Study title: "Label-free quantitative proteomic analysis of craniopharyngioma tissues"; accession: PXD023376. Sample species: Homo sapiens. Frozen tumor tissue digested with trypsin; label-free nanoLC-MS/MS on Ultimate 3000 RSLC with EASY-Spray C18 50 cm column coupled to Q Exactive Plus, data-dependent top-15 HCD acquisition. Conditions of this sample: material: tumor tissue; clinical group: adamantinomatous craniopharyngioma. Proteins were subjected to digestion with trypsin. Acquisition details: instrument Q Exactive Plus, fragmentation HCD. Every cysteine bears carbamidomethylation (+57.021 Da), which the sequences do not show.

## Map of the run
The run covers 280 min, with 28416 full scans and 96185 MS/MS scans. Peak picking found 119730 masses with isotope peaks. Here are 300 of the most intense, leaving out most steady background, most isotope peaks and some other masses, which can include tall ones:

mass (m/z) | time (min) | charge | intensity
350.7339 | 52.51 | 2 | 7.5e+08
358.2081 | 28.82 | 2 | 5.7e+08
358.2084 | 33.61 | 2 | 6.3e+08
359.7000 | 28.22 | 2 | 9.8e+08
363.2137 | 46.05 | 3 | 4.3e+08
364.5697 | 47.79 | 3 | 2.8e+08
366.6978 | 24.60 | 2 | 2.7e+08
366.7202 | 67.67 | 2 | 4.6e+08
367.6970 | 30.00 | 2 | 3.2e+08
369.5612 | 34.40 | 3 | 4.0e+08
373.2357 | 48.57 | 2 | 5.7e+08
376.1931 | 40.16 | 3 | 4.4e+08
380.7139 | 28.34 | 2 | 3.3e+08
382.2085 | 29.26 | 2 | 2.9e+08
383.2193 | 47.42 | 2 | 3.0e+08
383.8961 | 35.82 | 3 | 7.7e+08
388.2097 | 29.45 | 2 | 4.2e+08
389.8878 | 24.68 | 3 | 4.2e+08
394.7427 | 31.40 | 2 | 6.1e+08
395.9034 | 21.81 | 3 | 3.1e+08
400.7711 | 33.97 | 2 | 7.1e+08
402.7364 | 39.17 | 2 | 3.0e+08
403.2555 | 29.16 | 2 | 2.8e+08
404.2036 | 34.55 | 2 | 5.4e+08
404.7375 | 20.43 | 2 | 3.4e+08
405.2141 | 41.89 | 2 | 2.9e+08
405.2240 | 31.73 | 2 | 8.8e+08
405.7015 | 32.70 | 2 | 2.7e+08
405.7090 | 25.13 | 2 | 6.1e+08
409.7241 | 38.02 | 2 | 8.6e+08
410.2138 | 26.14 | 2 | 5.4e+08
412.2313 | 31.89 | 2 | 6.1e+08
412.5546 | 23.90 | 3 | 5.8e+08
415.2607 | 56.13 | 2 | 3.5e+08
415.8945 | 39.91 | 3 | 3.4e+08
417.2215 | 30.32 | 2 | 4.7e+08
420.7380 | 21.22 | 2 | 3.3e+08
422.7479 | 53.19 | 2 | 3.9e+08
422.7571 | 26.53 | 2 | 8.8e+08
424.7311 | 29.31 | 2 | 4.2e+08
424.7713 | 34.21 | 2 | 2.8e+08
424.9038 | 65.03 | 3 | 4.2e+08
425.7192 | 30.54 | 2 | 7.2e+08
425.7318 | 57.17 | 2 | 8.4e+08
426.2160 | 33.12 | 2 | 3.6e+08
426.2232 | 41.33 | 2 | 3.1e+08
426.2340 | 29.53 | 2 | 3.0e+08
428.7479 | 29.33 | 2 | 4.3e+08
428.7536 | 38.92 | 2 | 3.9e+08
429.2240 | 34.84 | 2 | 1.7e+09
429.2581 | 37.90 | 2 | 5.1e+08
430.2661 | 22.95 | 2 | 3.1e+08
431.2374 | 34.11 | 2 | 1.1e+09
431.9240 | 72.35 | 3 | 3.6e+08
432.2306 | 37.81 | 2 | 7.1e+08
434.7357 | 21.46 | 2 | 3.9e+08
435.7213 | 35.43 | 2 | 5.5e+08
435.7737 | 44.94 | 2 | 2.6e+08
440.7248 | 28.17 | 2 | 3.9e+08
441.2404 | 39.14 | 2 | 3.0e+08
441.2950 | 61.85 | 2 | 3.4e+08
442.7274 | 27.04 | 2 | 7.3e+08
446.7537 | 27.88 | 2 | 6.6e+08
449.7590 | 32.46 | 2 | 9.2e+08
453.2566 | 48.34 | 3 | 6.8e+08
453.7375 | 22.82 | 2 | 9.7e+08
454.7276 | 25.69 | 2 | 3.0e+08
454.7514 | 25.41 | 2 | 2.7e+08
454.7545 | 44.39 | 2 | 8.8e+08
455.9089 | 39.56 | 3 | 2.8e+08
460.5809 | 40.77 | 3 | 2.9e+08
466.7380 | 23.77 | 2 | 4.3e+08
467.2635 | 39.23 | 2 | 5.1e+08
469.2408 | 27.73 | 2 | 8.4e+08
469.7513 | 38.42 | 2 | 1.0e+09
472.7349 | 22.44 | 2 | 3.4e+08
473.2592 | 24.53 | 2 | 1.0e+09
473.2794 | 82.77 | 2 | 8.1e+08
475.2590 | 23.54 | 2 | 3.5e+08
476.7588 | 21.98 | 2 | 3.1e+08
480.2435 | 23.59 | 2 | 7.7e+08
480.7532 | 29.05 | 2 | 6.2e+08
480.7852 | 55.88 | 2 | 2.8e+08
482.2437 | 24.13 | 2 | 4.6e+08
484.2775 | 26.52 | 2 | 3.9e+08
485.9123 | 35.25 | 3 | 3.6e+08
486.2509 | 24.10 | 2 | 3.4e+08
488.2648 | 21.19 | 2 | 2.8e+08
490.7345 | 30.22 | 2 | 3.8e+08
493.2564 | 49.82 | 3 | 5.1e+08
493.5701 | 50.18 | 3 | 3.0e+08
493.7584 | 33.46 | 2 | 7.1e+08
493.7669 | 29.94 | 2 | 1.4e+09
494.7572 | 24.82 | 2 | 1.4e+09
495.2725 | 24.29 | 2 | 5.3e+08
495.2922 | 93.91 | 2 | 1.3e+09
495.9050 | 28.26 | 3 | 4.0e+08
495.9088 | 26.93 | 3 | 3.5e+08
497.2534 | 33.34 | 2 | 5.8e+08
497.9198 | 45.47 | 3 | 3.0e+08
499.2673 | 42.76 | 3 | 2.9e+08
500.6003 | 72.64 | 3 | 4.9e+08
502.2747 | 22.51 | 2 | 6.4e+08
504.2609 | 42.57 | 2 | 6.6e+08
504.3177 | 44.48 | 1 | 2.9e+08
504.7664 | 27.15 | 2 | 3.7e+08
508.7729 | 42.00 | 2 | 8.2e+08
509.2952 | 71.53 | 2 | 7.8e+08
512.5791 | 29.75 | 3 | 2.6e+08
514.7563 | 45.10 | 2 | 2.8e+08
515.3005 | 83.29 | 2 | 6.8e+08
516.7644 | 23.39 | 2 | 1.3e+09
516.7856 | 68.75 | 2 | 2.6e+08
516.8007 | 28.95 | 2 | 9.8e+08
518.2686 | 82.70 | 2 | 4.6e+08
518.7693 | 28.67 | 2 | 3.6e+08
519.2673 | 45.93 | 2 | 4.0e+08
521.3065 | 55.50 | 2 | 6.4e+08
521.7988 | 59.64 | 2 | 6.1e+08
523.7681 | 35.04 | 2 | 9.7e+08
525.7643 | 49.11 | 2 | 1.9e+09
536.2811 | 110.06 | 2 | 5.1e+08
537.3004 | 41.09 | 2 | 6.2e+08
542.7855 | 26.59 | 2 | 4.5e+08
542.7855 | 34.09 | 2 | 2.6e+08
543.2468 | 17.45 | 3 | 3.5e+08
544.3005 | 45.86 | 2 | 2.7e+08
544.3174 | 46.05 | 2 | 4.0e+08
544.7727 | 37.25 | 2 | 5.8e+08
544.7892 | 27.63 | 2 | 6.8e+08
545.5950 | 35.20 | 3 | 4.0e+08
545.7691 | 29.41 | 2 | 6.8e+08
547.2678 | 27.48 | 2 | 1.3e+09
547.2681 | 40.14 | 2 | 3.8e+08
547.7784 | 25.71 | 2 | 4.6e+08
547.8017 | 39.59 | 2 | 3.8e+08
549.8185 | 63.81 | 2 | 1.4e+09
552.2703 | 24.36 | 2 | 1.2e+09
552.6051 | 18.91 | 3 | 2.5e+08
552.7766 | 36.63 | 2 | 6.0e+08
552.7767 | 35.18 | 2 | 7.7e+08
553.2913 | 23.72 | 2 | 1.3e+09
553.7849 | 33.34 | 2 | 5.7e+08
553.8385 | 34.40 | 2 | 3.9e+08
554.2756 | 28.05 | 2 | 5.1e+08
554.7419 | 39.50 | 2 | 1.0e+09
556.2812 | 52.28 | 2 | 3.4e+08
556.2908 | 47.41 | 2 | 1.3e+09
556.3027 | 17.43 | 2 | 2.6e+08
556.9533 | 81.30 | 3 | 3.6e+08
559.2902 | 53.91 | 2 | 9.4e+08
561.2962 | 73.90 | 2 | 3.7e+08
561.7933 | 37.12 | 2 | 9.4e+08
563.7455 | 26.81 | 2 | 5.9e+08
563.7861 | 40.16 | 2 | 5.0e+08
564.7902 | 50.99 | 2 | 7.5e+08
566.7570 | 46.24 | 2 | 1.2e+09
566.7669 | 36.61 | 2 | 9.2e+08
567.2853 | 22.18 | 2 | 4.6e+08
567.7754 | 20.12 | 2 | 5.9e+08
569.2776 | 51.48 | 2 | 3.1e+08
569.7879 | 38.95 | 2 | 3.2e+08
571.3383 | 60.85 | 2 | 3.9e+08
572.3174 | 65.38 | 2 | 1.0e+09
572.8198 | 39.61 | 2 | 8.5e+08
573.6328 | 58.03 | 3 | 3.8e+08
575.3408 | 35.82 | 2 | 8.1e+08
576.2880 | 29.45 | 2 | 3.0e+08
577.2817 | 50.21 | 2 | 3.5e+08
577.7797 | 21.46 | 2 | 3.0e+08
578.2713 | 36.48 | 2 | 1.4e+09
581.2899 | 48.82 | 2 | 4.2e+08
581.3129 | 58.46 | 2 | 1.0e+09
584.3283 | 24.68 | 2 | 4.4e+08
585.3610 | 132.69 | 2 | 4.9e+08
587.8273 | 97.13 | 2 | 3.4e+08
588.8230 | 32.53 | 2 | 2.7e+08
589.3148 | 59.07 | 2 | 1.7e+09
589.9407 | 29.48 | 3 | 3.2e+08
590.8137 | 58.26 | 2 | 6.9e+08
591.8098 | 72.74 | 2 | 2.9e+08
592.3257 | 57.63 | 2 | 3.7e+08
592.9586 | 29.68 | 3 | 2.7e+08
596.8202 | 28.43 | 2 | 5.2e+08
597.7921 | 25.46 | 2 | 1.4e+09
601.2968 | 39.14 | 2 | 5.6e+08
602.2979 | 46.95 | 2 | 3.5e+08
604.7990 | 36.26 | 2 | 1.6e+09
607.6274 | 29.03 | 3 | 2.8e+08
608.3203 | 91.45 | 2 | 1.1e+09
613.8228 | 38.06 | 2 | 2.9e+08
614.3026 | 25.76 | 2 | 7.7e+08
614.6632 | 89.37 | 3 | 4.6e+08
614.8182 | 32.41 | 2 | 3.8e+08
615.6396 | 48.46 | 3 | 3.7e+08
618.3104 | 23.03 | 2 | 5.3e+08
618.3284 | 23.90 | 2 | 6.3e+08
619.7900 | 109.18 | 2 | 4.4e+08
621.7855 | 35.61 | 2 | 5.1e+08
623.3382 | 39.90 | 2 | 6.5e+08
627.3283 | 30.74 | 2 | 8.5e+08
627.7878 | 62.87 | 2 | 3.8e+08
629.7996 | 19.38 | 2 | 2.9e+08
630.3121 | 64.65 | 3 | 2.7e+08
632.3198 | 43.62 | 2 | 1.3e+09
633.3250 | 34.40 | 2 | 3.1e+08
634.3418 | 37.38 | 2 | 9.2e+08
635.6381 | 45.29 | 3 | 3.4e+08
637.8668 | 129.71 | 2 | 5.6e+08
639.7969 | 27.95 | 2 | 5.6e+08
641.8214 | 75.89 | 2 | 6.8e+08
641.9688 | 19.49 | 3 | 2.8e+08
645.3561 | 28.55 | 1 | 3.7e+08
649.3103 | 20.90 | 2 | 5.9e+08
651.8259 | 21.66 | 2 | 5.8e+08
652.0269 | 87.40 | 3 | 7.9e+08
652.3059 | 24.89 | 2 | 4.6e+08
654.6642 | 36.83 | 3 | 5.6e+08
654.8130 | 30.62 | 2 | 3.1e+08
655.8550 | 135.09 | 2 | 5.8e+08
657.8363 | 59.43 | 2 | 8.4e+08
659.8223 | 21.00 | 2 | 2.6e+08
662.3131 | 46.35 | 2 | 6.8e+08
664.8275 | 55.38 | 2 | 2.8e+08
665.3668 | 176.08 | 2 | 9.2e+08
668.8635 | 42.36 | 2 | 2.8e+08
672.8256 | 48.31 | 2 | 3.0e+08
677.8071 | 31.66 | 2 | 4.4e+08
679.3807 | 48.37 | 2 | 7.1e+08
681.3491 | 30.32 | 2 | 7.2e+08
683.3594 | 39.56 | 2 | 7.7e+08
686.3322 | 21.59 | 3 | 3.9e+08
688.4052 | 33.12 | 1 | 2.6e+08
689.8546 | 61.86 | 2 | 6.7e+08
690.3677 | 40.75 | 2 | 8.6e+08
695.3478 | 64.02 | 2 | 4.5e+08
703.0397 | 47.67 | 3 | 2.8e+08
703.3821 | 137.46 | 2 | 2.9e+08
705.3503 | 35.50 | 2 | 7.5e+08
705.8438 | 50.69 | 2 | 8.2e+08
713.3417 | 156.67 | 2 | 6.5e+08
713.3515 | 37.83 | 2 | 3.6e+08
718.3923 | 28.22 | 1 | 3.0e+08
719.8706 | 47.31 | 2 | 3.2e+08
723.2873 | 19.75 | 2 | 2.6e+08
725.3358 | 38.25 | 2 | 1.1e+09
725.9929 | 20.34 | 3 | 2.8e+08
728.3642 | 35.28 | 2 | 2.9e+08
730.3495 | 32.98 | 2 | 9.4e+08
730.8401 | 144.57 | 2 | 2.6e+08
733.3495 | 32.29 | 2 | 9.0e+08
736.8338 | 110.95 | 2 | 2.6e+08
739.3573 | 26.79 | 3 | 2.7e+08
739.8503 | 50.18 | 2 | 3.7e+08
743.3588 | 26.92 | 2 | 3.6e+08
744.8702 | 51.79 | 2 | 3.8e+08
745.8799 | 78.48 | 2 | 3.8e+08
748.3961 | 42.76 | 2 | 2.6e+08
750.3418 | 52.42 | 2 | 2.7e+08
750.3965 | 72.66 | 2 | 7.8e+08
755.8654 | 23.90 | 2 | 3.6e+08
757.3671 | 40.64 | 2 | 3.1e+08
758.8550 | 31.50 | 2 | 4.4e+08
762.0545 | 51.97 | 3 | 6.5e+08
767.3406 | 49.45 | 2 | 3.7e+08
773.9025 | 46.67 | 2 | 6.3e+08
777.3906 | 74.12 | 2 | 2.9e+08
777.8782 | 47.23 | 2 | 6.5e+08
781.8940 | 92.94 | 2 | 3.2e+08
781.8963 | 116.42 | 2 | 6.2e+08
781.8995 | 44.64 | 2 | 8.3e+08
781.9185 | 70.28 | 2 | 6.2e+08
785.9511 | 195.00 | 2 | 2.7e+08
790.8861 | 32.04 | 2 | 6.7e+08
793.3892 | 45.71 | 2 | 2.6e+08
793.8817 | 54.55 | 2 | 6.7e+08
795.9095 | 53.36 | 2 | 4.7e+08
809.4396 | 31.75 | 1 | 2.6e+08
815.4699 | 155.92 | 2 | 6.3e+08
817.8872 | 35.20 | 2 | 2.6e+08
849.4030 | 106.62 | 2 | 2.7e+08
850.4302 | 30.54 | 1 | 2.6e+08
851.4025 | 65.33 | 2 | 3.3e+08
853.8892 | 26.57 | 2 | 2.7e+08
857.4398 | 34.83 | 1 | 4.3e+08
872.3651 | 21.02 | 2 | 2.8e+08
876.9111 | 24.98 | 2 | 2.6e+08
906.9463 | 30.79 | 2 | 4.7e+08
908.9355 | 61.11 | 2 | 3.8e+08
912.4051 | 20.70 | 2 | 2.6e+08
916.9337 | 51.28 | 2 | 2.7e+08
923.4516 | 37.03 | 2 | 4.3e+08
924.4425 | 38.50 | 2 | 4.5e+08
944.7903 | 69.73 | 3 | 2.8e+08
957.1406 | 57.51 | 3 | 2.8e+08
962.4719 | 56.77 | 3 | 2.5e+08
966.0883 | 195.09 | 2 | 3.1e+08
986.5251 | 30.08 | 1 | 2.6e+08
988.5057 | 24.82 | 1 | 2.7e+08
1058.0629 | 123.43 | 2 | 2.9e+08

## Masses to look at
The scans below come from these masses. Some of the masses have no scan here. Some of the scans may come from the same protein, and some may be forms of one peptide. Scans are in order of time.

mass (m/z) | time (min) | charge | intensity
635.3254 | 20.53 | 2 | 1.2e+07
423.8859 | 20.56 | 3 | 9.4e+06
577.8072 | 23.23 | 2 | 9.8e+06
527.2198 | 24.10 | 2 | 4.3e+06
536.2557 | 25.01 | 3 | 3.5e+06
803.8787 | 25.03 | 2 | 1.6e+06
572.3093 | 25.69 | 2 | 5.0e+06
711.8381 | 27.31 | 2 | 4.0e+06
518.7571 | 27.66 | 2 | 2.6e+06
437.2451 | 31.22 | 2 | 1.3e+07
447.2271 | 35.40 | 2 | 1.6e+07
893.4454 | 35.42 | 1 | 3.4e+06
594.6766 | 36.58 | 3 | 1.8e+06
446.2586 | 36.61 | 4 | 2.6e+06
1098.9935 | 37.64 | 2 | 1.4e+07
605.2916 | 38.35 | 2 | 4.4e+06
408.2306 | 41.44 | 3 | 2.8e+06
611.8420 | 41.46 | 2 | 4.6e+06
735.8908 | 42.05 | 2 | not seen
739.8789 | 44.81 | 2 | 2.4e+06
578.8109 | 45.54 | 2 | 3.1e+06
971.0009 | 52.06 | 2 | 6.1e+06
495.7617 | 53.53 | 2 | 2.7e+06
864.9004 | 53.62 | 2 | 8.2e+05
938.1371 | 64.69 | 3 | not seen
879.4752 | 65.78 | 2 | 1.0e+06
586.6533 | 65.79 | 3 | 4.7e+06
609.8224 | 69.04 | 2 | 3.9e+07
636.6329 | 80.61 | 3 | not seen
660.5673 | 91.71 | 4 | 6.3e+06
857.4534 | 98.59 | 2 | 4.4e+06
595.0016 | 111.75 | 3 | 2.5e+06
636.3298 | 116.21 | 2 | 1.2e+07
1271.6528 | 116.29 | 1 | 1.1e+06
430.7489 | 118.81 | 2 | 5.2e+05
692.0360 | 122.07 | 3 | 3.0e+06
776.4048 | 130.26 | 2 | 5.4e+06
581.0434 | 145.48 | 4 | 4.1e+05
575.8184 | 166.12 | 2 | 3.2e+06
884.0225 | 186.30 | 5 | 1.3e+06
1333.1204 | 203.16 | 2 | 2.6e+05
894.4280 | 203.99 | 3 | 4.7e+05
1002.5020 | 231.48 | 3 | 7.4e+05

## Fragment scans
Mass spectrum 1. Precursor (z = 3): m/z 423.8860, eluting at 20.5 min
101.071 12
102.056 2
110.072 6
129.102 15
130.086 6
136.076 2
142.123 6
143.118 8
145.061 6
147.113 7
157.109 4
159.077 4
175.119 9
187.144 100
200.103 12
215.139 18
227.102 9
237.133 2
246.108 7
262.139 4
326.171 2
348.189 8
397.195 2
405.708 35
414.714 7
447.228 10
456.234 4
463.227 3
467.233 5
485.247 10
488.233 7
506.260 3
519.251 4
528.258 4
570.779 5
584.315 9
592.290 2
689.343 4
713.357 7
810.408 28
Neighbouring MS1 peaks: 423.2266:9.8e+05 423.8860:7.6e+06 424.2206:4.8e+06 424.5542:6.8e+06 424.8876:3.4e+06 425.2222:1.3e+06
Interpretation: TLSGTPEVHSNK
Estimated confidence: secure
Peak annotations: 147.113 (y1), 348.189 (y3), 485.247 (y4), 584.315 (y5), 713.357 (y6), 810.408 (y7), 405.708 (y7++), 456.234 (y8++), 528.258 (y10++), 215.139 (b2), 129.102 (y1-H2O), 130.086 (y1-NH3), 467.233 (y4-H2O), 397.195 (y7-NH3++), 447.228 (y8-H2O++), 519.251 (y10-H2O++), 187.144 (a2), 145.061 (internal-SG), 159.077 (internal-GT), 227.102 (internal-PE), 237.133 (internal-VH), 246.108 (internal-SGT), 326.171 (internal-PEV), 463.227 (internal-PEVH), 102.056 (immonium E), 110.072 (immonium H)

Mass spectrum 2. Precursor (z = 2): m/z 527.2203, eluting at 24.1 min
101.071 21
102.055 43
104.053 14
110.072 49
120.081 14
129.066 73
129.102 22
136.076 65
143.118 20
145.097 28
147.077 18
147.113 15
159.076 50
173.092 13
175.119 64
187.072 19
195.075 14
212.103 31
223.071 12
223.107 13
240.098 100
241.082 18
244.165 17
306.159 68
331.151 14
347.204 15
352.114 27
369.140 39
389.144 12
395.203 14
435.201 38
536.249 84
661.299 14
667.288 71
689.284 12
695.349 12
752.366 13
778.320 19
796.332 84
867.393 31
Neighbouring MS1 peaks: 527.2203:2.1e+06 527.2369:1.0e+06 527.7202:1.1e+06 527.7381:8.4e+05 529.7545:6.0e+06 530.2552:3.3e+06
Interpretation: EQEMTEMR
Estimated confidence: secure
Peak annotations: 175.119 (y1), 306.159 (y2), 435.201 (y3), 536.249 (y4), 667.288 (y5), 796.332 (y6), 778.320 (y6-H2O), 240.098 (b2-H2O), 241.082 (b2-NH3), 369.140 (b3-H2O), 102.055 (a1), 101.071 (immonium Q), 104.053 (immonium M)

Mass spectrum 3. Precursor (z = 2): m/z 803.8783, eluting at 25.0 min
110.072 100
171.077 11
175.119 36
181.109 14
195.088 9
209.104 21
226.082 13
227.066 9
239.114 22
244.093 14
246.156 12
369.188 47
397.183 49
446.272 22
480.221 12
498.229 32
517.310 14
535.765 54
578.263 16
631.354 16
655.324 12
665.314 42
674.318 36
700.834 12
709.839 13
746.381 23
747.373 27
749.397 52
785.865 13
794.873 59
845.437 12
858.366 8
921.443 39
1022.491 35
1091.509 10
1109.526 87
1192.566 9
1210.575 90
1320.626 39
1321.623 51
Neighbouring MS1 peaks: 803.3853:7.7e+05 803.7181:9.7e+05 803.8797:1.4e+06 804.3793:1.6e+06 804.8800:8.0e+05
Interpretation: TSAHTSTGDGTAMITR
Estimated confidence: secure
Peak annotations: 175.119 (y1), 749.397 (y7), 921.443 (y9), 1022.491 (y10), 1109.526 (y11), 1210.575 (y12), 674.318 (y13++), 709.839 (y14++), 397.183 (b4), 498.229 (b5), 858.366 (b9), 1091.509 (y11-H2O), 1192.566 (y12-H2O), 665.314 (y13-H2O++), 700.834 (y14-H2O++), 171.077 (b2-H2O), 480.221 (b5-H2O), 369.188 (a4), 794.873 (precursor-H2O++), 181.109 (internal-AH-CO), 209.104 (internal-AH), 239.114 (internal-HT), 110.072 (immonium H)

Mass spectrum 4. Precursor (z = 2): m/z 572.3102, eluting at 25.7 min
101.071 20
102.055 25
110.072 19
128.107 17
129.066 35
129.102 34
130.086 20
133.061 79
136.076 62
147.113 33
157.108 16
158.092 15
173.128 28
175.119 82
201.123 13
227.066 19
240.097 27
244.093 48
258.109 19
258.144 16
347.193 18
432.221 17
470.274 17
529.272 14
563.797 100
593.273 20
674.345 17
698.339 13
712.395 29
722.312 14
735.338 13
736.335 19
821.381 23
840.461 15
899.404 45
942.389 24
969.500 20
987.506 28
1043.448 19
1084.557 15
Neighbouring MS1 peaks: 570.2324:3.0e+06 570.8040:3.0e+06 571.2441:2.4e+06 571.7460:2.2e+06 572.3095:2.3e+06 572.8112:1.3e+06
Interpretation: RALELEQER
Estimated confidence: secure
Peak annotations: 175.119 (y1), 432.221 (y3), 674.345 (y5), 987.506 (y8), 470.274 (b4), 712.395 (b6), 840.461 (b7), 969.500 (b8), 157.108 (y1-H2O), 158.092 (y1-NH3), 563.797 (precursor-NH3++), 101.071 (immonium Q), 102.055 (immonium E)

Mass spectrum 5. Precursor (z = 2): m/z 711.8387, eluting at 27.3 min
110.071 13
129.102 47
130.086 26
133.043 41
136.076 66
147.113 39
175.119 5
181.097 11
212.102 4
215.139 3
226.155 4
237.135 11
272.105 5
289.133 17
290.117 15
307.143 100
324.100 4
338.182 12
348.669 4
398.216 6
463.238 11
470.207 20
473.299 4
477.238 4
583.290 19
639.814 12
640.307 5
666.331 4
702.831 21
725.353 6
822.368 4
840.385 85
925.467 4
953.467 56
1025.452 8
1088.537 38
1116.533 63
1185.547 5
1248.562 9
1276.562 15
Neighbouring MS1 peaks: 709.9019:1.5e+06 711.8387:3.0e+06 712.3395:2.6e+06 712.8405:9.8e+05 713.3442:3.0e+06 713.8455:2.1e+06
Interpretation: GSPRPTEDLYCK
Estimated confidence: secure
Peak annotations: 147.113 (y1), 307.143 (y2), 470.207 (y3), 583.290 (y4), 1025.452 (y8), 639.814 (y10++), 398.216 (b4), 725.353 (b7), 840.385 (b8), 953.467 (b9), 477.238 (b9++), 1116.533 (b10), 1276.562 (b11), 129.102 (y1-H2O), 130.086 (y1-NH3), 289.133 (y2-H2O), 290.117 (y2-NH3), 822.368 (b8-H2O), 1088.537 (a10), 1248.562 (a11), 702.831 (precursor-H2O++), 324.100 (internal-YC), 133.043 (immonium C(cam)), 136.076 (immonium Y)

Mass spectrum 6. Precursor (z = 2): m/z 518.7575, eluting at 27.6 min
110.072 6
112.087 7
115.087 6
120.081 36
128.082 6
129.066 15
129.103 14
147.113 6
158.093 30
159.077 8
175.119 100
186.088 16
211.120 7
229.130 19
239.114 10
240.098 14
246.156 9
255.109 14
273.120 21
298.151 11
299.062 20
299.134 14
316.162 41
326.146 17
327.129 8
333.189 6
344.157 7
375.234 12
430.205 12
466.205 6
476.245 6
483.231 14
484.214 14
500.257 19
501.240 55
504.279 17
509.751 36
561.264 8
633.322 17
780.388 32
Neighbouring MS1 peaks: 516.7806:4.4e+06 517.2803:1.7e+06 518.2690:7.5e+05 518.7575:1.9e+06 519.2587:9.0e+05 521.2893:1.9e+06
Interpretation: QQFEETVR
Estimated confidence: secure
Peak annotations: 175.119 (y1), 375.234 (y3), 504.279 (y4), 633.322 (y5), 780.388 (y6), 158.093 (y1-NH3), 239.114 (b2-H2O), 240.098 (b2-NH3), 229.130 (a2), 509.751 (precursor-H2O++), 112.087 (immonium R-NH3), 120.081 (immonium F)

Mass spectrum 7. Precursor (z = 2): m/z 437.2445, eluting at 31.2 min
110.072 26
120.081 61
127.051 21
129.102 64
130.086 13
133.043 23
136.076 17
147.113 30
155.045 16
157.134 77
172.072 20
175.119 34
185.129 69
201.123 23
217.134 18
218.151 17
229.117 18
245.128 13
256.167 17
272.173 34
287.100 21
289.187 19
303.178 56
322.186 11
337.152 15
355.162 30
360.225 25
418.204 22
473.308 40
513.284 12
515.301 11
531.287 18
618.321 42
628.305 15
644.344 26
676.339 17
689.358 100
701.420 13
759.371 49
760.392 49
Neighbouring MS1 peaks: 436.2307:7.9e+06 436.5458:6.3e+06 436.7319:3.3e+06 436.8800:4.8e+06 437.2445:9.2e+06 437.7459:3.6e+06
Interpretation: LAASLDGAR
Estimated confidence: secure
Peak annotations: 175.119 (y1), 303.178 (y3), 418.204 (y4), 531.287 (y5), 618.321 (y6), 689.358 (y7), 760.392 (y8), 185.129 (b2), 256.167 (b3), 513.284 (y5-H2O), 157.134 (a2), 201.123 (internal-SL), 229.117 (internal-LD)

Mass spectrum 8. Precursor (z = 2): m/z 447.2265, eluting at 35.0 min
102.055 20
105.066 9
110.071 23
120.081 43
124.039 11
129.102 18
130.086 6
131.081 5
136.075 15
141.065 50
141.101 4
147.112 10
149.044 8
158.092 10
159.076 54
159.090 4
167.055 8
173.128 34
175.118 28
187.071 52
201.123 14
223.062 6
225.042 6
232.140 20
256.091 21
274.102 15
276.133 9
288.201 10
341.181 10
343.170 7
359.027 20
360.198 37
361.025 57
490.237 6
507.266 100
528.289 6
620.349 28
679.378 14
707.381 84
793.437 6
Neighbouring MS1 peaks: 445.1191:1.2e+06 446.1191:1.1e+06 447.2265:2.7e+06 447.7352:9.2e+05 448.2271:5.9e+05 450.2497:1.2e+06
Interpretation: GESLFQGR
Estimated confidence: secure
Peak annotations: 175.118 (y1), 232.140 (y2), 360.198 (y3), 507.266 (y4), 620.349 (y5), 707.381 (y6), 187.071 (b2), 274.102 (b3), 158.092 (y1-NH3), 343.170 (y3-NH3), 490.237 (y4-NH3), 256.091 (b3-H2O), 159.076 (a2), 173.128 (internal-SL-CO), 201.123 (internal-SL), 276.133 (internal-FQ), 102.055 (immonium E), 120.081 (immonium F)

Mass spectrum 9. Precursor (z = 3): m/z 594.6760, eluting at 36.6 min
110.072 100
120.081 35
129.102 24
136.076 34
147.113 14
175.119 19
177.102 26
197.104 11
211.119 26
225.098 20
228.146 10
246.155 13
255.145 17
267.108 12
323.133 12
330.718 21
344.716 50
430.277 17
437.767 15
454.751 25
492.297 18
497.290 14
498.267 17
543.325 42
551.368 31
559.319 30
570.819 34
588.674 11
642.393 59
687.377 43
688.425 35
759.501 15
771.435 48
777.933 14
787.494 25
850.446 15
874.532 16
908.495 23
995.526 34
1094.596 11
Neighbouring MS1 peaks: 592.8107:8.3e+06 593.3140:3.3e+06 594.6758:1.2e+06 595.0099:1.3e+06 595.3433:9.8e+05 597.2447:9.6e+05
Interpretation: ARPILHVSHEVSIAPR
Estimated confidence: secure
Peak annotations: 175.119 (y1), 543.325 (y5), 642.393 (y6), 771.435 (y7), 908.495 (y8), 454.751 (y8++), 995.526 (y9), 498.267 (y9++), 1094.596 (y10), 228.146 (b2), 551.368 (b5), 688.425 (b6), 344.716 (b6++), 787.494 (b7), 874.532 (b8), 437.767 (b8++), 570.819 (b10++), 255.145 (y2-NH3), 211.119 (b2-NH3), 497.290 (b9-H2O++), 759.501 (a7), 588.674 (precursor-H2O+++), 197.104 (internal-SH-CO), 225.098 (internal-SH), 267.108 (internal-HE), 110.072 (immonium H)

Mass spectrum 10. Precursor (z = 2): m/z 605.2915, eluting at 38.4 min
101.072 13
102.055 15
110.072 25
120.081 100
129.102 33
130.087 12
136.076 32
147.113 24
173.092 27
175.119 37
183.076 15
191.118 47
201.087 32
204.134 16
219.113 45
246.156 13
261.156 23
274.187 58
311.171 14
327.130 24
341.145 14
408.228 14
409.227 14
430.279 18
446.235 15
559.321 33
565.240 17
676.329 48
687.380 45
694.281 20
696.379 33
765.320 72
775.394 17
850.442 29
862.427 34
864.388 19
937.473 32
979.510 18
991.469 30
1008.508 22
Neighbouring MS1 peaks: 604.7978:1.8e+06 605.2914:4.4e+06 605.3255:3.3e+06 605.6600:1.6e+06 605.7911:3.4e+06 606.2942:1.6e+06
Interpretation: FAESVTEGDVR
Estimated confidence: secure
Peak annotations: 175.119 (y1), 274.187 (y2), 446.235 (y4), 676.329 (y6), 775.394 (y7), 862.427 (y8), 991.469 (y9), 219.113 (b2), 191.118 (a2), 102.055 (immonium E), 120.081 (immonium F)

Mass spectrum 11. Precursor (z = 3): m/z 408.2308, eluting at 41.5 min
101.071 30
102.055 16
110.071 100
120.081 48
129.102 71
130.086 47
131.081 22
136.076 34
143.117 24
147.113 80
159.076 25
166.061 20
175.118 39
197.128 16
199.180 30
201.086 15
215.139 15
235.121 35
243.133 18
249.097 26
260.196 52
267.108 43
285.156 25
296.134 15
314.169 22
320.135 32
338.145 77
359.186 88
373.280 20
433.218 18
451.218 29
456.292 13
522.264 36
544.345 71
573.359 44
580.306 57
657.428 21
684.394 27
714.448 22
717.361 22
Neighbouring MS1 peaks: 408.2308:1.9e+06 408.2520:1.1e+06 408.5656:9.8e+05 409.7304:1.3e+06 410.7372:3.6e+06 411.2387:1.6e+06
Interpretation: EHALAQAELLK
Estimated confidence: secure
Peak annotations: 147.113 (y1), 260.196 (y2), 373.280 (y3), 573.359 (y5), 267.108 (b2), 338.145 (b3), 522.264 (b5), 129.102 (y1-H2O), 130.086 (y1-NH3), 684.394 (y6-NH3), 249.097 (b2-H2O), 320.135 (b3-H2O), 433.218 (b4-H2O), 102.055 (a1), 201.086 (internal-AE), 215.139 (internal-EL-CO), 243.133 (internal-EL), 314.169 (internal-AEL), 101.071 (immonium Q), 110.071 (immonium H)

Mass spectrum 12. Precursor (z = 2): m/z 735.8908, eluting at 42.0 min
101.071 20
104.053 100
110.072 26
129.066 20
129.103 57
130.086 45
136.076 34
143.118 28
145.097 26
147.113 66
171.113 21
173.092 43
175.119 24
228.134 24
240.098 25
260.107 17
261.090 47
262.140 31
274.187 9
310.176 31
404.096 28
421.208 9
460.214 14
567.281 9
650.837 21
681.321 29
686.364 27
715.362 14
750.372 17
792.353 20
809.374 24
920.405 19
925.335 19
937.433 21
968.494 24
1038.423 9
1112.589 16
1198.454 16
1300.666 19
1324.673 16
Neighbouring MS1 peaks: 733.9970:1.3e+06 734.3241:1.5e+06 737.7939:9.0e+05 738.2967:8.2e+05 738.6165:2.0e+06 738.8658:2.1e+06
Interpretation: VAGMLQRPDQLDK
Estimated confidence: secure
Peak annotations: 147.113 (y1), 262.140 (y2), 715.362 (y6), 1300.666 (y11), 650.837 (y11++), 171.113 (b2), 228.134 (b3), 968.494 (b9), 1324.673 (b12), 129.103 (y1-H2O), 130.086 (y1-NH3), 143.118 (a2), 129.066 (internal-AG), 260.107 (internal-AGM), 101.071 (immonium Q), 104.053 (immonium M)

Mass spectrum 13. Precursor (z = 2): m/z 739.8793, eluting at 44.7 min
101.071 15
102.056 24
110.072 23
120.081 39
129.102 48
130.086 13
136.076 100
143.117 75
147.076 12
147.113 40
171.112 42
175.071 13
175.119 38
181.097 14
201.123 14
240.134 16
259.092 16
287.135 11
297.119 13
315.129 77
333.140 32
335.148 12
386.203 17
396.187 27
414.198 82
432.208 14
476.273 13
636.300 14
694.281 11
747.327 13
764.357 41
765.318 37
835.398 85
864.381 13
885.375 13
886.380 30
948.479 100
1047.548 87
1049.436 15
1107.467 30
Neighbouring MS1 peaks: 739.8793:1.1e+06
Interpretation: SSGTVVLAQCTVEK
Estimated confidence: secure
Peak annotations: 147.113 (y1), 476.273 (y4), 636.300 (y5), 764.357 (y6), 835.398 (y7), 948.479 (y8), 1047.548 (y9), 175.071 (b2), 333.140 (b4), 432.208 (b5), 129.102 (y1-H2O), 130.086 (y1-NH3), 747.327 (y6-NH3), 315.129 (b4-H2O), 414.198 (b5-H2O), 147.076 (a2), 201.123 (internal-TV), 101.071 (immonium Q), 102.056 (immonium E)

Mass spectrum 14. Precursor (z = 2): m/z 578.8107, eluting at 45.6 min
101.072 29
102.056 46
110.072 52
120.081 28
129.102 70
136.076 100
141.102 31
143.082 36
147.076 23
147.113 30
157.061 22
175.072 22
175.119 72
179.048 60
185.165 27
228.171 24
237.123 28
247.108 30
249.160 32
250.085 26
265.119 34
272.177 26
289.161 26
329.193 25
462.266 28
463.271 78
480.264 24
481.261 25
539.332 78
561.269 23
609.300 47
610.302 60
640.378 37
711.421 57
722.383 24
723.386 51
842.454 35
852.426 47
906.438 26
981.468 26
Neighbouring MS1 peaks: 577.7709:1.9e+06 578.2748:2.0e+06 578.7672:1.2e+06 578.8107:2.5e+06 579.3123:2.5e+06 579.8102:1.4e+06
Interpretation: AAATMATPLPGR
Estimated confidence: secure
Peak annotations: 175.119 (y1), 329.193 (y3), 539.332 (y5), 640.378 (y6), 711.421 (y7), 842.454 (y8), 143.082 (b2)

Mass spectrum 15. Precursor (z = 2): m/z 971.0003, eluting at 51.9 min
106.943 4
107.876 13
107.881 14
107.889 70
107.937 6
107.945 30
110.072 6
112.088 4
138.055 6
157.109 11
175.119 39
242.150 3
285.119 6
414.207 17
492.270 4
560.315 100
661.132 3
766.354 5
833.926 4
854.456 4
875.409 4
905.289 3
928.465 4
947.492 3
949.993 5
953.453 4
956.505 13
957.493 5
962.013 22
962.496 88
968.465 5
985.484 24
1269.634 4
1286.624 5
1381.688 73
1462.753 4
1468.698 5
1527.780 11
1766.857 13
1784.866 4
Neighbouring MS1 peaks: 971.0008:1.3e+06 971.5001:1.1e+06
Interpretation: RQEQIQAMPLADSQAVR
Estimated confidence: probable
Peak annotations: 175.119 (y1), 560.315 (y5), 956.505 (y9), 1286.624 (y12), 1527.780 (y14), 1784.866 (y16), 414.207 (b3), 854.456 (b7), 985.484 (b8), 1381.688 (b12), 1468.698 (b13), 1766.857 (b16), 157.109 (y1-H2O), 1269.634 (y12-NH3), 968.465 (b8-NH3), 957.493 (a8), 962.013 (precursor-H2O++), 962.496 (precursor-NH3++), 242.150 (internal-QI), 112.088 (immonium R-NH3)

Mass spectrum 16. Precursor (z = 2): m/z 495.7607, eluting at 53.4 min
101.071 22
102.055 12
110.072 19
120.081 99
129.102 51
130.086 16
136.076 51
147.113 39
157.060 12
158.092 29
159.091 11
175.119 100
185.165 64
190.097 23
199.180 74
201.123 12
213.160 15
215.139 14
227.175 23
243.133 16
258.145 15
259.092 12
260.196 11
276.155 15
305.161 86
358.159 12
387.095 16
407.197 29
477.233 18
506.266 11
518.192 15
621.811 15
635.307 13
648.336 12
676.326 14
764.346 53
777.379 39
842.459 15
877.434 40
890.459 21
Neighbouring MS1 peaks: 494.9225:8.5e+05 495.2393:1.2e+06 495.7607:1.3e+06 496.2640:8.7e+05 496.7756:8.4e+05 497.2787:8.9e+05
Interpretation: ILEEVMEK
Estimated confidence: secure
Peak annotations: 147.113 (y1), 276.155 (y2), 407.197 (y3), 506.266 (y4), 635.307 (y5), 764.346 (y6), 877.434 (y7), 227.175 (b2), 129.102 (y1-H2O), 130.086 (y1-NH3), 258.145 (y2-H2O), 199.180 (a2), 358.159 (internal-EEV), 102.055 (immonium E)

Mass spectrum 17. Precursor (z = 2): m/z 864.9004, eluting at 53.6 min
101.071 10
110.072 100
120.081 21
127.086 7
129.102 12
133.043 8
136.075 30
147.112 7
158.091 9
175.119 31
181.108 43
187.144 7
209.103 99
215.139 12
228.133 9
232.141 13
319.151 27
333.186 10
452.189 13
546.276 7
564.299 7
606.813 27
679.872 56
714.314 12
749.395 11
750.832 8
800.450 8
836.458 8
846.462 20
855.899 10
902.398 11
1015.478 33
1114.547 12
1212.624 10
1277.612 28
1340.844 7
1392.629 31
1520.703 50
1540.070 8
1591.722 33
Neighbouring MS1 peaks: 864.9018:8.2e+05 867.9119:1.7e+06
Interpretation: HAQDYVLTYNYEGR
Estimated confidence: secure
Peak annotations: 175.119 (y1), 232.141 (y2), 902.398 (y7), 1015.478 (y8), 1114.547 (y9), 1277.612 (y10), 1392.629 (y11), 1520.703 (y12), 1591.722 (y13), 209.103 (b2), 452.189 (b4), 714.314 (b6), 158.091 (y1-NH3), 319.151 (b3-H2O), 181.108 (a2), 855.899 (precursor-H2O++), 187.144 (internal-LT-CO), 215.139 (internal-LT), 101.071 (immonium Q), 110.072 (immonium H), 136.075 (immonium Y)

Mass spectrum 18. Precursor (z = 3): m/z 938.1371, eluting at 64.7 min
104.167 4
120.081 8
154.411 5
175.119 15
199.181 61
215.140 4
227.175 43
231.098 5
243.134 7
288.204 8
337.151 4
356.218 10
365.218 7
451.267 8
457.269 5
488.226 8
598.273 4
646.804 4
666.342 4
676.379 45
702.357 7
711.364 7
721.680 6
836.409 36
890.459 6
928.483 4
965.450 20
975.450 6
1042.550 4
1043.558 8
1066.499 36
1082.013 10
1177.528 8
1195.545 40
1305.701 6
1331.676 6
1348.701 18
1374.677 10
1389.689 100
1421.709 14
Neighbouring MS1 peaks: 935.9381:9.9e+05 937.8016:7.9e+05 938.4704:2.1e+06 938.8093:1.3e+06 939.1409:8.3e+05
Interpretation: unassigned

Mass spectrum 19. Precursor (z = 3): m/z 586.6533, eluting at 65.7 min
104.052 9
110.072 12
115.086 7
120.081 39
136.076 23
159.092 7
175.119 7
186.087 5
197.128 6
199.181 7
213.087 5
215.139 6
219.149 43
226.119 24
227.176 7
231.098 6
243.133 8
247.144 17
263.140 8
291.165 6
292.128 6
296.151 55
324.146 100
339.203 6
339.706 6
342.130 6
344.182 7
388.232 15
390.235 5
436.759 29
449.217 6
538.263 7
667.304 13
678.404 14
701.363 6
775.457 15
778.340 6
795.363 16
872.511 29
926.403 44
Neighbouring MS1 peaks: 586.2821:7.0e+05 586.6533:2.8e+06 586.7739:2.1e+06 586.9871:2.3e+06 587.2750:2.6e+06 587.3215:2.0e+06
Interpretation: ANPQLGAYAPPPHVIGR
Estimated confidence: probable
Peak annotations: 175.119 (y1), 678.404 (y6), 339.706 (y6++), 775.457 (y7), 388.232 (y7++), 872.511 (y8), 436.759 (y8++), 186.087 (b2), 292.128 (internal-GAY), 339.203 (internal-PQL), 110.072 (immonium H), 136.076 (immonium Y)
Probable second peptide in the scan: FVMQEEFSR (2+, m/z 586.77): 247.144 (b2), 538.263 (y4), 667.304 (y5), 795.363 (y6), 926.403 (y7)

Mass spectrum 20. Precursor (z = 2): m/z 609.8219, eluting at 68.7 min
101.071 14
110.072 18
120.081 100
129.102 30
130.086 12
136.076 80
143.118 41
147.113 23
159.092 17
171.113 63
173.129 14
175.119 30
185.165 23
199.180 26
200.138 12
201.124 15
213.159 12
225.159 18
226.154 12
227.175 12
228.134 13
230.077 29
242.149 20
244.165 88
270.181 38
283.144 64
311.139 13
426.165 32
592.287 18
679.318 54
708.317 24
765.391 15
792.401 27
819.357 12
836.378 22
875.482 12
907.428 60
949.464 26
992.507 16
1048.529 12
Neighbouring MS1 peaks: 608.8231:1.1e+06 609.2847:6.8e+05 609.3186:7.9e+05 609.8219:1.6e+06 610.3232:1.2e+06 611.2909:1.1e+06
Interpretation: VAVIQFSDDPK
Estimated confidence: secure
Peak annotations: 147.113 (y1), 244.165 (y2), 708.317 (y6), 836.378 (y7), 949.464 (y8), 1048.529 (y9), 171.113 (b2), 270.181 (b3), 129.102 (y1-H2O), 130.086 (y1-NH3), 226.154 (y2-H2O), 819.357 (y7-NH3), 143.118 (a2), 101.071 (immonium Q), 120.081 (immonium F)

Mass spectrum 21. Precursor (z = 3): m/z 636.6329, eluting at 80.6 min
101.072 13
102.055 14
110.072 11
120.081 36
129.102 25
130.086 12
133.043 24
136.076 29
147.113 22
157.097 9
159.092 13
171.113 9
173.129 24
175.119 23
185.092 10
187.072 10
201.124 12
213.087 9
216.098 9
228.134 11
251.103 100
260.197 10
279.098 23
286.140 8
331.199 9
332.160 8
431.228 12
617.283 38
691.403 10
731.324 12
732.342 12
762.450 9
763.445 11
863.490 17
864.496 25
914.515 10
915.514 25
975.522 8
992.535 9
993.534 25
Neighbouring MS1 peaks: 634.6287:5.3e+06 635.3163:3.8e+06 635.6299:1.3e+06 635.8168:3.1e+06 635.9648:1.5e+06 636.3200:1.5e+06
Interpretation: no confident match

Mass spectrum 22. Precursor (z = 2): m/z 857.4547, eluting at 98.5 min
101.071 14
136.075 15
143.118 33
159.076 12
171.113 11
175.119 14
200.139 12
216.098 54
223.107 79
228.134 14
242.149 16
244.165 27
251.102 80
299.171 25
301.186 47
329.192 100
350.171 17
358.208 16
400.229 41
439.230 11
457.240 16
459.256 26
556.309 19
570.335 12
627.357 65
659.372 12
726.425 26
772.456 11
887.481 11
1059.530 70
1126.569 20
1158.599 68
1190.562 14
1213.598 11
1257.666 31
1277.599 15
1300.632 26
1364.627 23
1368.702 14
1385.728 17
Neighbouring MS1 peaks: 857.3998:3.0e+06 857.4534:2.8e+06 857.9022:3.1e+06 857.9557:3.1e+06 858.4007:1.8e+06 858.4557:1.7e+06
Interpretation: SAGIQVVGDDLTVTNPK
Estimated confidence: secure
Peak annotations: 244.165 (y2), 358.208 (y3), 459.256 (y4), 659.372 (y6), 772.456 (y7), 887.481 (y8), 1059.530 (y10), 1158.599 (y11), 1257.666 (y12), 1385.728 (y13), 159.076 (b2), 216.098 (b3), 457.240 (b5), 556.309 (b6), 1368.702 (y13-NH3), 439.230 (b5-H2O), 242.149 (internal-AGI), 299.171 (internal-GIQ), 101.071 (immonium Q)

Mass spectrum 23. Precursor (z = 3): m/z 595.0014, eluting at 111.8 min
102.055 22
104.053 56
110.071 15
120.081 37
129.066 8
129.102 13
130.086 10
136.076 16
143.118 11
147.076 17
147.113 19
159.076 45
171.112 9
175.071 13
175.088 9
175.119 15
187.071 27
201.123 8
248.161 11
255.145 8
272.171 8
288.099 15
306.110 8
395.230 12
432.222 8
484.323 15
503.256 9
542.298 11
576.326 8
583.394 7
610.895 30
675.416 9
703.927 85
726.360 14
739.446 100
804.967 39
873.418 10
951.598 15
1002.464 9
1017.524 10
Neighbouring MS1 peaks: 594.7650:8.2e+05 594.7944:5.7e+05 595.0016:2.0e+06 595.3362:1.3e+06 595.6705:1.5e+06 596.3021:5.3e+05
Interpretation: SSMAGELRPASLVVLPR
Estimated confidence: secure
Peak annotations: 175.119 (y1), 272.171 (y2), 484.323 (y4), 583.394 (y5), 951.598 (y9), 610.895 (y11++), 675.416 (y12++), 703.927 (y13++), 739.446 (y14++), 804.967 (y15++), 175.071 (b2), 306.110 (b3), 255.145 (y2-NH3), 288.099 (b3-H2O), 147.076 (a2), 129.066 (internal-AG), 159.076 (internal-AS), 187.071 (internal-GE), 201.123 (internal-SL), 102.055 (immonium E), 104.053 (immonium M)

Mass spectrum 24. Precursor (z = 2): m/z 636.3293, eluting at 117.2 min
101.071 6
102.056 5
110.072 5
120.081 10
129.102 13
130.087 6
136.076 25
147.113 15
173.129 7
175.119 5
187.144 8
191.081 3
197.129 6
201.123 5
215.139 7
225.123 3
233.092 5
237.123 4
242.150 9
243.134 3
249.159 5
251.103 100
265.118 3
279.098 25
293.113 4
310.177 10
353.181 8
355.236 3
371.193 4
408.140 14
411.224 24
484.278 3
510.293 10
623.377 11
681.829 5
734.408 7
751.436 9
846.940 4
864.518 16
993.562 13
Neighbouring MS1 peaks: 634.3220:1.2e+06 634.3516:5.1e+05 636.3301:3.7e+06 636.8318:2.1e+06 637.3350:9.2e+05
Interpretation: DYELQLVTYK
Estimated confidence: secure
Peak annotations: 147.113 (y1), 310.177 (y2), 411.224 (y3), 510.293 (y4), 623.377 (y5), 751.436 (y6), 864.518 (y7), 993.562 (y8), 279.098 (b2), 408.140 (b3), 129.102 (y1-H2O), 130.087 (y1-NH3), 734.408 (y6-NH3), 251.103 (a2), 173.129 (internal-VT-CO), 201.123 (internal-VT), 215.139 (internal-EL-CO), 225.123 (internal-EL-H2O), 237.123 (internal-TY-CO), 242.150 (internal-LQ), 243.134 (internal-EL), 265.118 (internal-TY), 293.113 (internal-YE), 353.181 (internal-ELQ-H2O), 355.236 (internal-LQL), 371.193 (internal-ELQ), 484.278 (internal-ELQL), 101.071 (immonium Q), 102.056 (immonium E), 136.076 (immonium Y)

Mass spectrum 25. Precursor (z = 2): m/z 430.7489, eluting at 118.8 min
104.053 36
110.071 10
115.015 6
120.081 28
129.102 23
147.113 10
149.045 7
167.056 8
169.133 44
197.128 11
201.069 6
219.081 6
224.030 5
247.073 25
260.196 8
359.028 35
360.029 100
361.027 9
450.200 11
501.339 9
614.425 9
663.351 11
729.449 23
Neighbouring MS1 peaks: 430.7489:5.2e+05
Interpretation: MDLAGLLK
Estimated confidence: probable
Peak annotations: 147.113 (y1), 260.196 (y2), 501.339 (y5), 614.425 (y6), 729.449 (y7), 247.073 (b2), 129.102 (y1-H2O), 219.081 (a2), 104.053 (immonium M)

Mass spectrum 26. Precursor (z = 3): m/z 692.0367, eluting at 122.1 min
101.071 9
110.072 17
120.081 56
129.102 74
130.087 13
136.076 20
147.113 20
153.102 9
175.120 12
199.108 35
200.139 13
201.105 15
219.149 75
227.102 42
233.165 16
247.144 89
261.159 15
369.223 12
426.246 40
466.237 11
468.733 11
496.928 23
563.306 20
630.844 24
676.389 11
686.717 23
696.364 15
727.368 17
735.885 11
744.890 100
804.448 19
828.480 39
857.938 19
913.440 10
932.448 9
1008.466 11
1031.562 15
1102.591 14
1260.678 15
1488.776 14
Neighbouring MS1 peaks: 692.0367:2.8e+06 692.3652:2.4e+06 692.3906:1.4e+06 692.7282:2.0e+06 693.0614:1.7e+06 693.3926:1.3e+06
Interpretation: VFLPEPMGTANIQLHGPPR
Estimated confidence: secure
Peak annotations: 175.120 (y1), 369.223 (y3), 426.246 (y4), 563.306 (y5), 676.389 (y6), 804.448 (y7), 1260.678 (y12), 630.844 (y12++), 696.364 (y13++), 1488.776 (y14), 744.890 (y14++), 857.938 (y16++), 247.144 (b2), 735.885 (y14-H2O++), 219.149 (a2), 199.108 (internal-PE-CO), 227.102 (internal-PE), 233.165 (internal-FL-CO), 261.159 (internal-FL), 101.071 (immonium Q), 110.072 (immonium H), 120.081 (immonium F)

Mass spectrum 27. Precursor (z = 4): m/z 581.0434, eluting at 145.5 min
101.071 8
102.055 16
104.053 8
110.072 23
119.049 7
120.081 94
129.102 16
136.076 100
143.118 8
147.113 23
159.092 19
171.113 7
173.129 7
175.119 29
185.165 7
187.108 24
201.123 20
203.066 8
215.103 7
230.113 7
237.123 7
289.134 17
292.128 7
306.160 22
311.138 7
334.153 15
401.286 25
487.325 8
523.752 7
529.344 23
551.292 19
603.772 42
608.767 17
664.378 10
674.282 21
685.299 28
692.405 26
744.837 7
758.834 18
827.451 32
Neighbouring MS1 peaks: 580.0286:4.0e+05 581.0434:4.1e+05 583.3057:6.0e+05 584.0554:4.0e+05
Interpretation: TQHLSNDHICYFLYQILR
Estimated confidence: secure
Peak annotations: 175.119 (y1), 401.286 (y3), 529.344 (y4), 692.405 (y5), 230.113 (b2), 523.752 (b9++), 603.772 (b10++), 685.299 (b11++), 758.834 (b12++), 173.129 (internal-LS-CO), 201.123 (internal-LS), 292.128 (internal-YQ), 311.138 (internal-YF), 101.071 (immonium Q), 110.072 (immonium H), 120.081 (immonium F), 136.076 (immonium Y)

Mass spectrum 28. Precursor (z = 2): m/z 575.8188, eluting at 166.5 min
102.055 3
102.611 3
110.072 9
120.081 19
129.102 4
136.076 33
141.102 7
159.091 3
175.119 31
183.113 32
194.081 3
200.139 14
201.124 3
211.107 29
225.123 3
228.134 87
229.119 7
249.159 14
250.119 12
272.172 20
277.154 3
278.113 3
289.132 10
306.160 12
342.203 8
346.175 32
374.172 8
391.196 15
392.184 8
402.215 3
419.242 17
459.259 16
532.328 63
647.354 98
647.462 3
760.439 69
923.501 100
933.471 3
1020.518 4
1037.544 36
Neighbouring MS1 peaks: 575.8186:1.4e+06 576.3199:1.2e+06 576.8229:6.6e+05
Interpretation: LNYLDILMR
Estimated confidence: secure
Peak annotations: 175.119 (y1), 306.160 (y2), 419.242 (y3), 532.328 (y4), 647.354 (y5), 760.439 (y6), 923.501 (y7), 1037.544 (y8), 228.134 (b2), 391.196 (b3), 289.132 (y2-NH3), 402.215 (y3-NH3), 1020.518 (y8-NH3), 211.107 (b2-NH3), 374.172 (b3-NH3), 200.139 (a2), 201.124 (internal-LD-CO), 229.119 (internal-LD), 249.159 (internal-YL-CO), 250.119 (internal-NY-CO), 277.154 (internal-YL), 278.113 (internal-NY), 342.203 (internal-LDI), 392.184 (internal-YLD), 136.076 (immonium Y)

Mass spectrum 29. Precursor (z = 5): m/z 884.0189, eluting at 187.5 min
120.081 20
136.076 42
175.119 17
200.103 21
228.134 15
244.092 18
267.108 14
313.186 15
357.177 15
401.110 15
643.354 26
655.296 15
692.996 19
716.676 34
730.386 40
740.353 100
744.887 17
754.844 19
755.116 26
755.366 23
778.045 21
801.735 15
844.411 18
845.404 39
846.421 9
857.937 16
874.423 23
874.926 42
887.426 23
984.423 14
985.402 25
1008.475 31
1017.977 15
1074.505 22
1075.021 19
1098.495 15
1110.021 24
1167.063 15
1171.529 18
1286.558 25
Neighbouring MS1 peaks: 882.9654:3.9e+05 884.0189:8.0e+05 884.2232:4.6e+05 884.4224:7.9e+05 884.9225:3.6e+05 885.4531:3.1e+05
Interpretation: HEAFESDLAAHQDRVEQIAAIAQELN(deam)ELDYYDSPSVNAR
Estimated confidence: outside chance
Also possible: HEAFESDLAAHQDRVEQIAAIAQELNELDYYDSPSVNAR as its M+1 isotope - outside chance
Peak annotations under the best match: 175.119 (y1), 643.354 (y6), 730.386 (y7), 845.404 (y8), 1008.475 (y9), 1171.529 (y10), 1286.558 (y11), 267.108 (b2), 655.296 (b17+++), 692.996 (b18+++), 1074.505 (b19++), 716.676 (b19+++), 1110.021 (b20++), 740.353 (b20+++), 778.045 (b21+++), 801.735 (b22+++), 844.411 (b23+++), 887.426 (b24+++), 357.177 (y7-NH3++), 200.103 (internal-AQ), 244.092 (internal-QD), 313.186 (internal-QIA), 120.081 (immonium F), 136.076 (immonium Y)

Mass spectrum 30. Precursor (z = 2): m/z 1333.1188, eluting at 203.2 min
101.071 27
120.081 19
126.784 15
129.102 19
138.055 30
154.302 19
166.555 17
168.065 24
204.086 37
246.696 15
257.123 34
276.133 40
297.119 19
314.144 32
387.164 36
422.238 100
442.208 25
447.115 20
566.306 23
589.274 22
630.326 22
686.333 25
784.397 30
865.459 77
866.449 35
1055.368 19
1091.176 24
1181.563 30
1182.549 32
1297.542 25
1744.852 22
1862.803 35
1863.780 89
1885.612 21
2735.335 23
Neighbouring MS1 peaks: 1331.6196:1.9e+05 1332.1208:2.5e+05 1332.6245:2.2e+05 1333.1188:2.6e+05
Interpretation: YRVETCCVIGNYYSLRSQHEK as its M+3 isotope
Estimated confidence: outside chance
Also possible: YRVETCCVIGNYYSLRSQ(deam)HEK as its M+2 isotope - outside chance; YRVETCCVIGN(deam)YYSLRSQHEK as its M+2 isotope - outside chance
Deamidation and a 13C precursor both add about 1 Da.
Peak annotations under the best match: 784.397 (y6), 1181.563 (b9), 129.102 (y1-H2O), 101.071 (immonium Q)

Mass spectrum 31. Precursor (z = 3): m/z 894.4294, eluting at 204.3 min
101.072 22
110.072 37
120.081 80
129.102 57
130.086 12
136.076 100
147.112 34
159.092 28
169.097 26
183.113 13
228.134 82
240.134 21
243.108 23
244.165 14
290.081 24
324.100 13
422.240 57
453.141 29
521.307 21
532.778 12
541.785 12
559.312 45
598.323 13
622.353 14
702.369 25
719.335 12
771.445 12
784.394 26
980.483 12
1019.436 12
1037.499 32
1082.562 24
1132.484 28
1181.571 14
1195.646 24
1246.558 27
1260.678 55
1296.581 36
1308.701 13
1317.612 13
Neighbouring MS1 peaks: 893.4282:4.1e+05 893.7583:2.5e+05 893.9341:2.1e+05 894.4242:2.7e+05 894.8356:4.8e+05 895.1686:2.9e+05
Interpretation: NLEIPQDCTYADQKAVDTETLQK as its M+1 isotope
Estimated confidence: uncertain
Also possible: TIGDM(ox)FQNQDRNQDGKITVDELK - outside chance
The fragments do not clearly separate these candidates.
Peak annotations under the best match: 147.112 (y1), 1260.678 (y11), 228.134 (b2), 129.102 (y1-H2O), 130.086 (y1-NH3), 702.369 (y6-NH3), 101.072 (immonium Q), 136.076 (immonium Y)

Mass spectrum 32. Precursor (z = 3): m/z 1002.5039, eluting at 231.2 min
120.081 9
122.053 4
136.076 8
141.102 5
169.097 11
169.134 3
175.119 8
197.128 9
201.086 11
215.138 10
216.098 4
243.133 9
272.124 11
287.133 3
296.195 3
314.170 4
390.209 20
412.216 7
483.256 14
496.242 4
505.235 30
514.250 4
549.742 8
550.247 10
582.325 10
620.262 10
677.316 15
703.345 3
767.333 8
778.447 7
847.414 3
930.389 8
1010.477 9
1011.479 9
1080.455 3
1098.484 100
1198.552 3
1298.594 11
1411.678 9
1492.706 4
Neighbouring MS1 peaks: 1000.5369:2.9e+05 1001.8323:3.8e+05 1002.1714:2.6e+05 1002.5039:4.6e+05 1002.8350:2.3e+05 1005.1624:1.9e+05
Interpretation: ETAEAYLGQPVKHAVITVPAYFN(deam)DSQR
Estimated confidence: probable
Peak annotations: 175.119 (y1), 390.209 (y3), 505.235 (y4), 620.262 (y5), 767.333 (y6), 930.389 (y7), 1098.484 (y9), 549.742 (y9++), 1298.594 (y11), 1411.678 (y12), 1080.455 (y9-H2O), 141.102 (internal-PA-CO), 169.097 (internal-PA), 169.134 (internal-PV-CO), 197.128 (internal-PV), 201.086 (internal-AE), 215.138 (internal-IT), 216.098 (internal-SQ), 272.124 (internal-AEA), 120.081 (immonium F), 136.076 (immonium Y), 550.247 (y9++ 13C)

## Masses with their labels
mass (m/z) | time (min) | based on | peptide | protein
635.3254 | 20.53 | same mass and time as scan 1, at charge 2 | TLSGTPEVHSNK | COL6A3
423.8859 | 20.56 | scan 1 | TLSGTPEVHSNK | COL6A3
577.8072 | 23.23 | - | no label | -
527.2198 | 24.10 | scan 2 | EQEMTEMR | LMNB2
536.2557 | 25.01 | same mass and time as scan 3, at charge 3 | TSAHTSTGDGTAMITR | SDHA
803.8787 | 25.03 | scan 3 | TSAHTSTGDGTAMITR | SDHA
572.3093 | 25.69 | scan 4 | RALELEQER | MSN
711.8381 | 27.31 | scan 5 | GSPRPTEDLYCK | LAMA5
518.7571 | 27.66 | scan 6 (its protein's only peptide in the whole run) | QQFEETVR | GOLGA7 (rests on one peptide)
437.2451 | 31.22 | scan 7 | LAASLDGAR | LAMA5
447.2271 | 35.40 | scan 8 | GESLFQGR | TACSTD2
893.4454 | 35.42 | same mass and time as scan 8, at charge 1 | GESLFQGR | TACSTD2
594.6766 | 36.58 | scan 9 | ARPILHVSHEVSIAPR | ITGA7
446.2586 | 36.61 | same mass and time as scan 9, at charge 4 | ARPILHVSHEVSIAPR | ITGA7
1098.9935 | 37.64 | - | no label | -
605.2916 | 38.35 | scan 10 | FAESVTEGDVR | DLST
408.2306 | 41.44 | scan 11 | EHALAQAELLK | SCAMP1
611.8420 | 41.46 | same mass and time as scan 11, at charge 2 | EHALAQAELLK | SCAMP1
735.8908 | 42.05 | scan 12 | VAGMLQRPDQLDK | EXOC3
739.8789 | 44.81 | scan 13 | SSGTVVLAQCTVEK | CPNE6
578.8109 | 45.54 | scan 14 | AAATMATPLPGR | LMNB2
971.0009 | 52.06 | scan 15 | RQEQIQAMPLADSQAVR | PLEC
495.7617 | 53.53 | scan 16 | ILEEVMEK | LNPK
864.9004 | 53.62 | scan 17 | HAQDYVLTYNYEGR | DSC2
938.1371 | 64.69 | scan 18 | no label | -
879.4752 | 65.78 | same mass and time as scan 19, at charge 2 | ANPQLGAYAPPPHVIGR | APOL2
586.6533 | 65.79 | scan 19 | ANPQLGAYAPPPHVIGR | APOL2
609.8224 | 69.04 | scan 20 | VAVIQFSDDPK | COL6A3
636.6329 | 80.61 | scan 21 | no label | -
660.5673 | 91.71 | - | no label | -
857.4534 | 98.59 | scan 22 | SAGIQVVGDDLTVTNPK | ENO1
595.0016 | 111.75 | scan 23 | SSMAGELRPASLVVLPR | DGLUCY
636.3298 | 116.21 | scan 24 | DYELQLVTYK | PLEC
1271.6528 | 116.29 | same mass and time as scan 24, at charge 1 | DYELQLVTYK | PLEC
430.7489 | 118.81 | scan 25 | MDLAGLLK | AGPAT4
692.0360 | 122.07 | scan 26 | VFLPEPMGTANIQLHGPPR | BSG
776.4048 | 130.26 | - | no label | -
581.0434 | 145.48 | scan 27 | TQHLSNDHICYFLYQILR | MAPK1
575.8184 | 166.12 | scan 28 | LNYLDILMR | ITGA6
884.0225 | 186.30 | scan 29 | HEAFESDLAAHQDRVEQIAAIAQELN(deam)ELDYYDSPSVNAR (only a guess) | ACTN1, if the peptide is right
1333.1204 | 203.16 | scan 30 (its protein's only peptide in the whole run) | YRVETCCVIGNYYSLRSQHEK as its M+3 isotope (only a guess) | CDC23, if the peptide is right (rests on one peptide)
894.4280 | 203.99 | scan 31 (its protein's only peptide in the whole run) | NLEIPQDCTYADQKAVDTETLQK as its M+1 isotope (only a guess) | DDX60, if the peptide is right (rests on one peptide)
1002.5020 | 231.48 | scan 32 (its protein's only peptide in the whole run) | ETAEAYLGQPVKHAVITVPAYFN(deam)DSQR | HSPA6 (rests on one peptide)

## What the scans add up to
- Scans 1 and 20: 2 peptides of Collagen alpha-3(VI) chain (COL6A3, P12111). These scans cover residues 626-637 and 1271-1281 of its 3177 residues.
- Scans 2 and 14: 2 peptides of Lamin-B2 (LMNB2, Q03252). These scans cover residues 17-28 and 357-364 of its 620 residues.
- Scans 5 and 7: 2 peptides of Laminin subunit alpha-5 (LAMA5, O15230). These scans cover residues 72-83 and 2457-2465 of its 3695 residues.
- Scans 15 and 24: 2 peptides of Plectin (PLEC, Q15149). These scans cover residues 1366-1382 and 1418-1427 of its 4684 residues.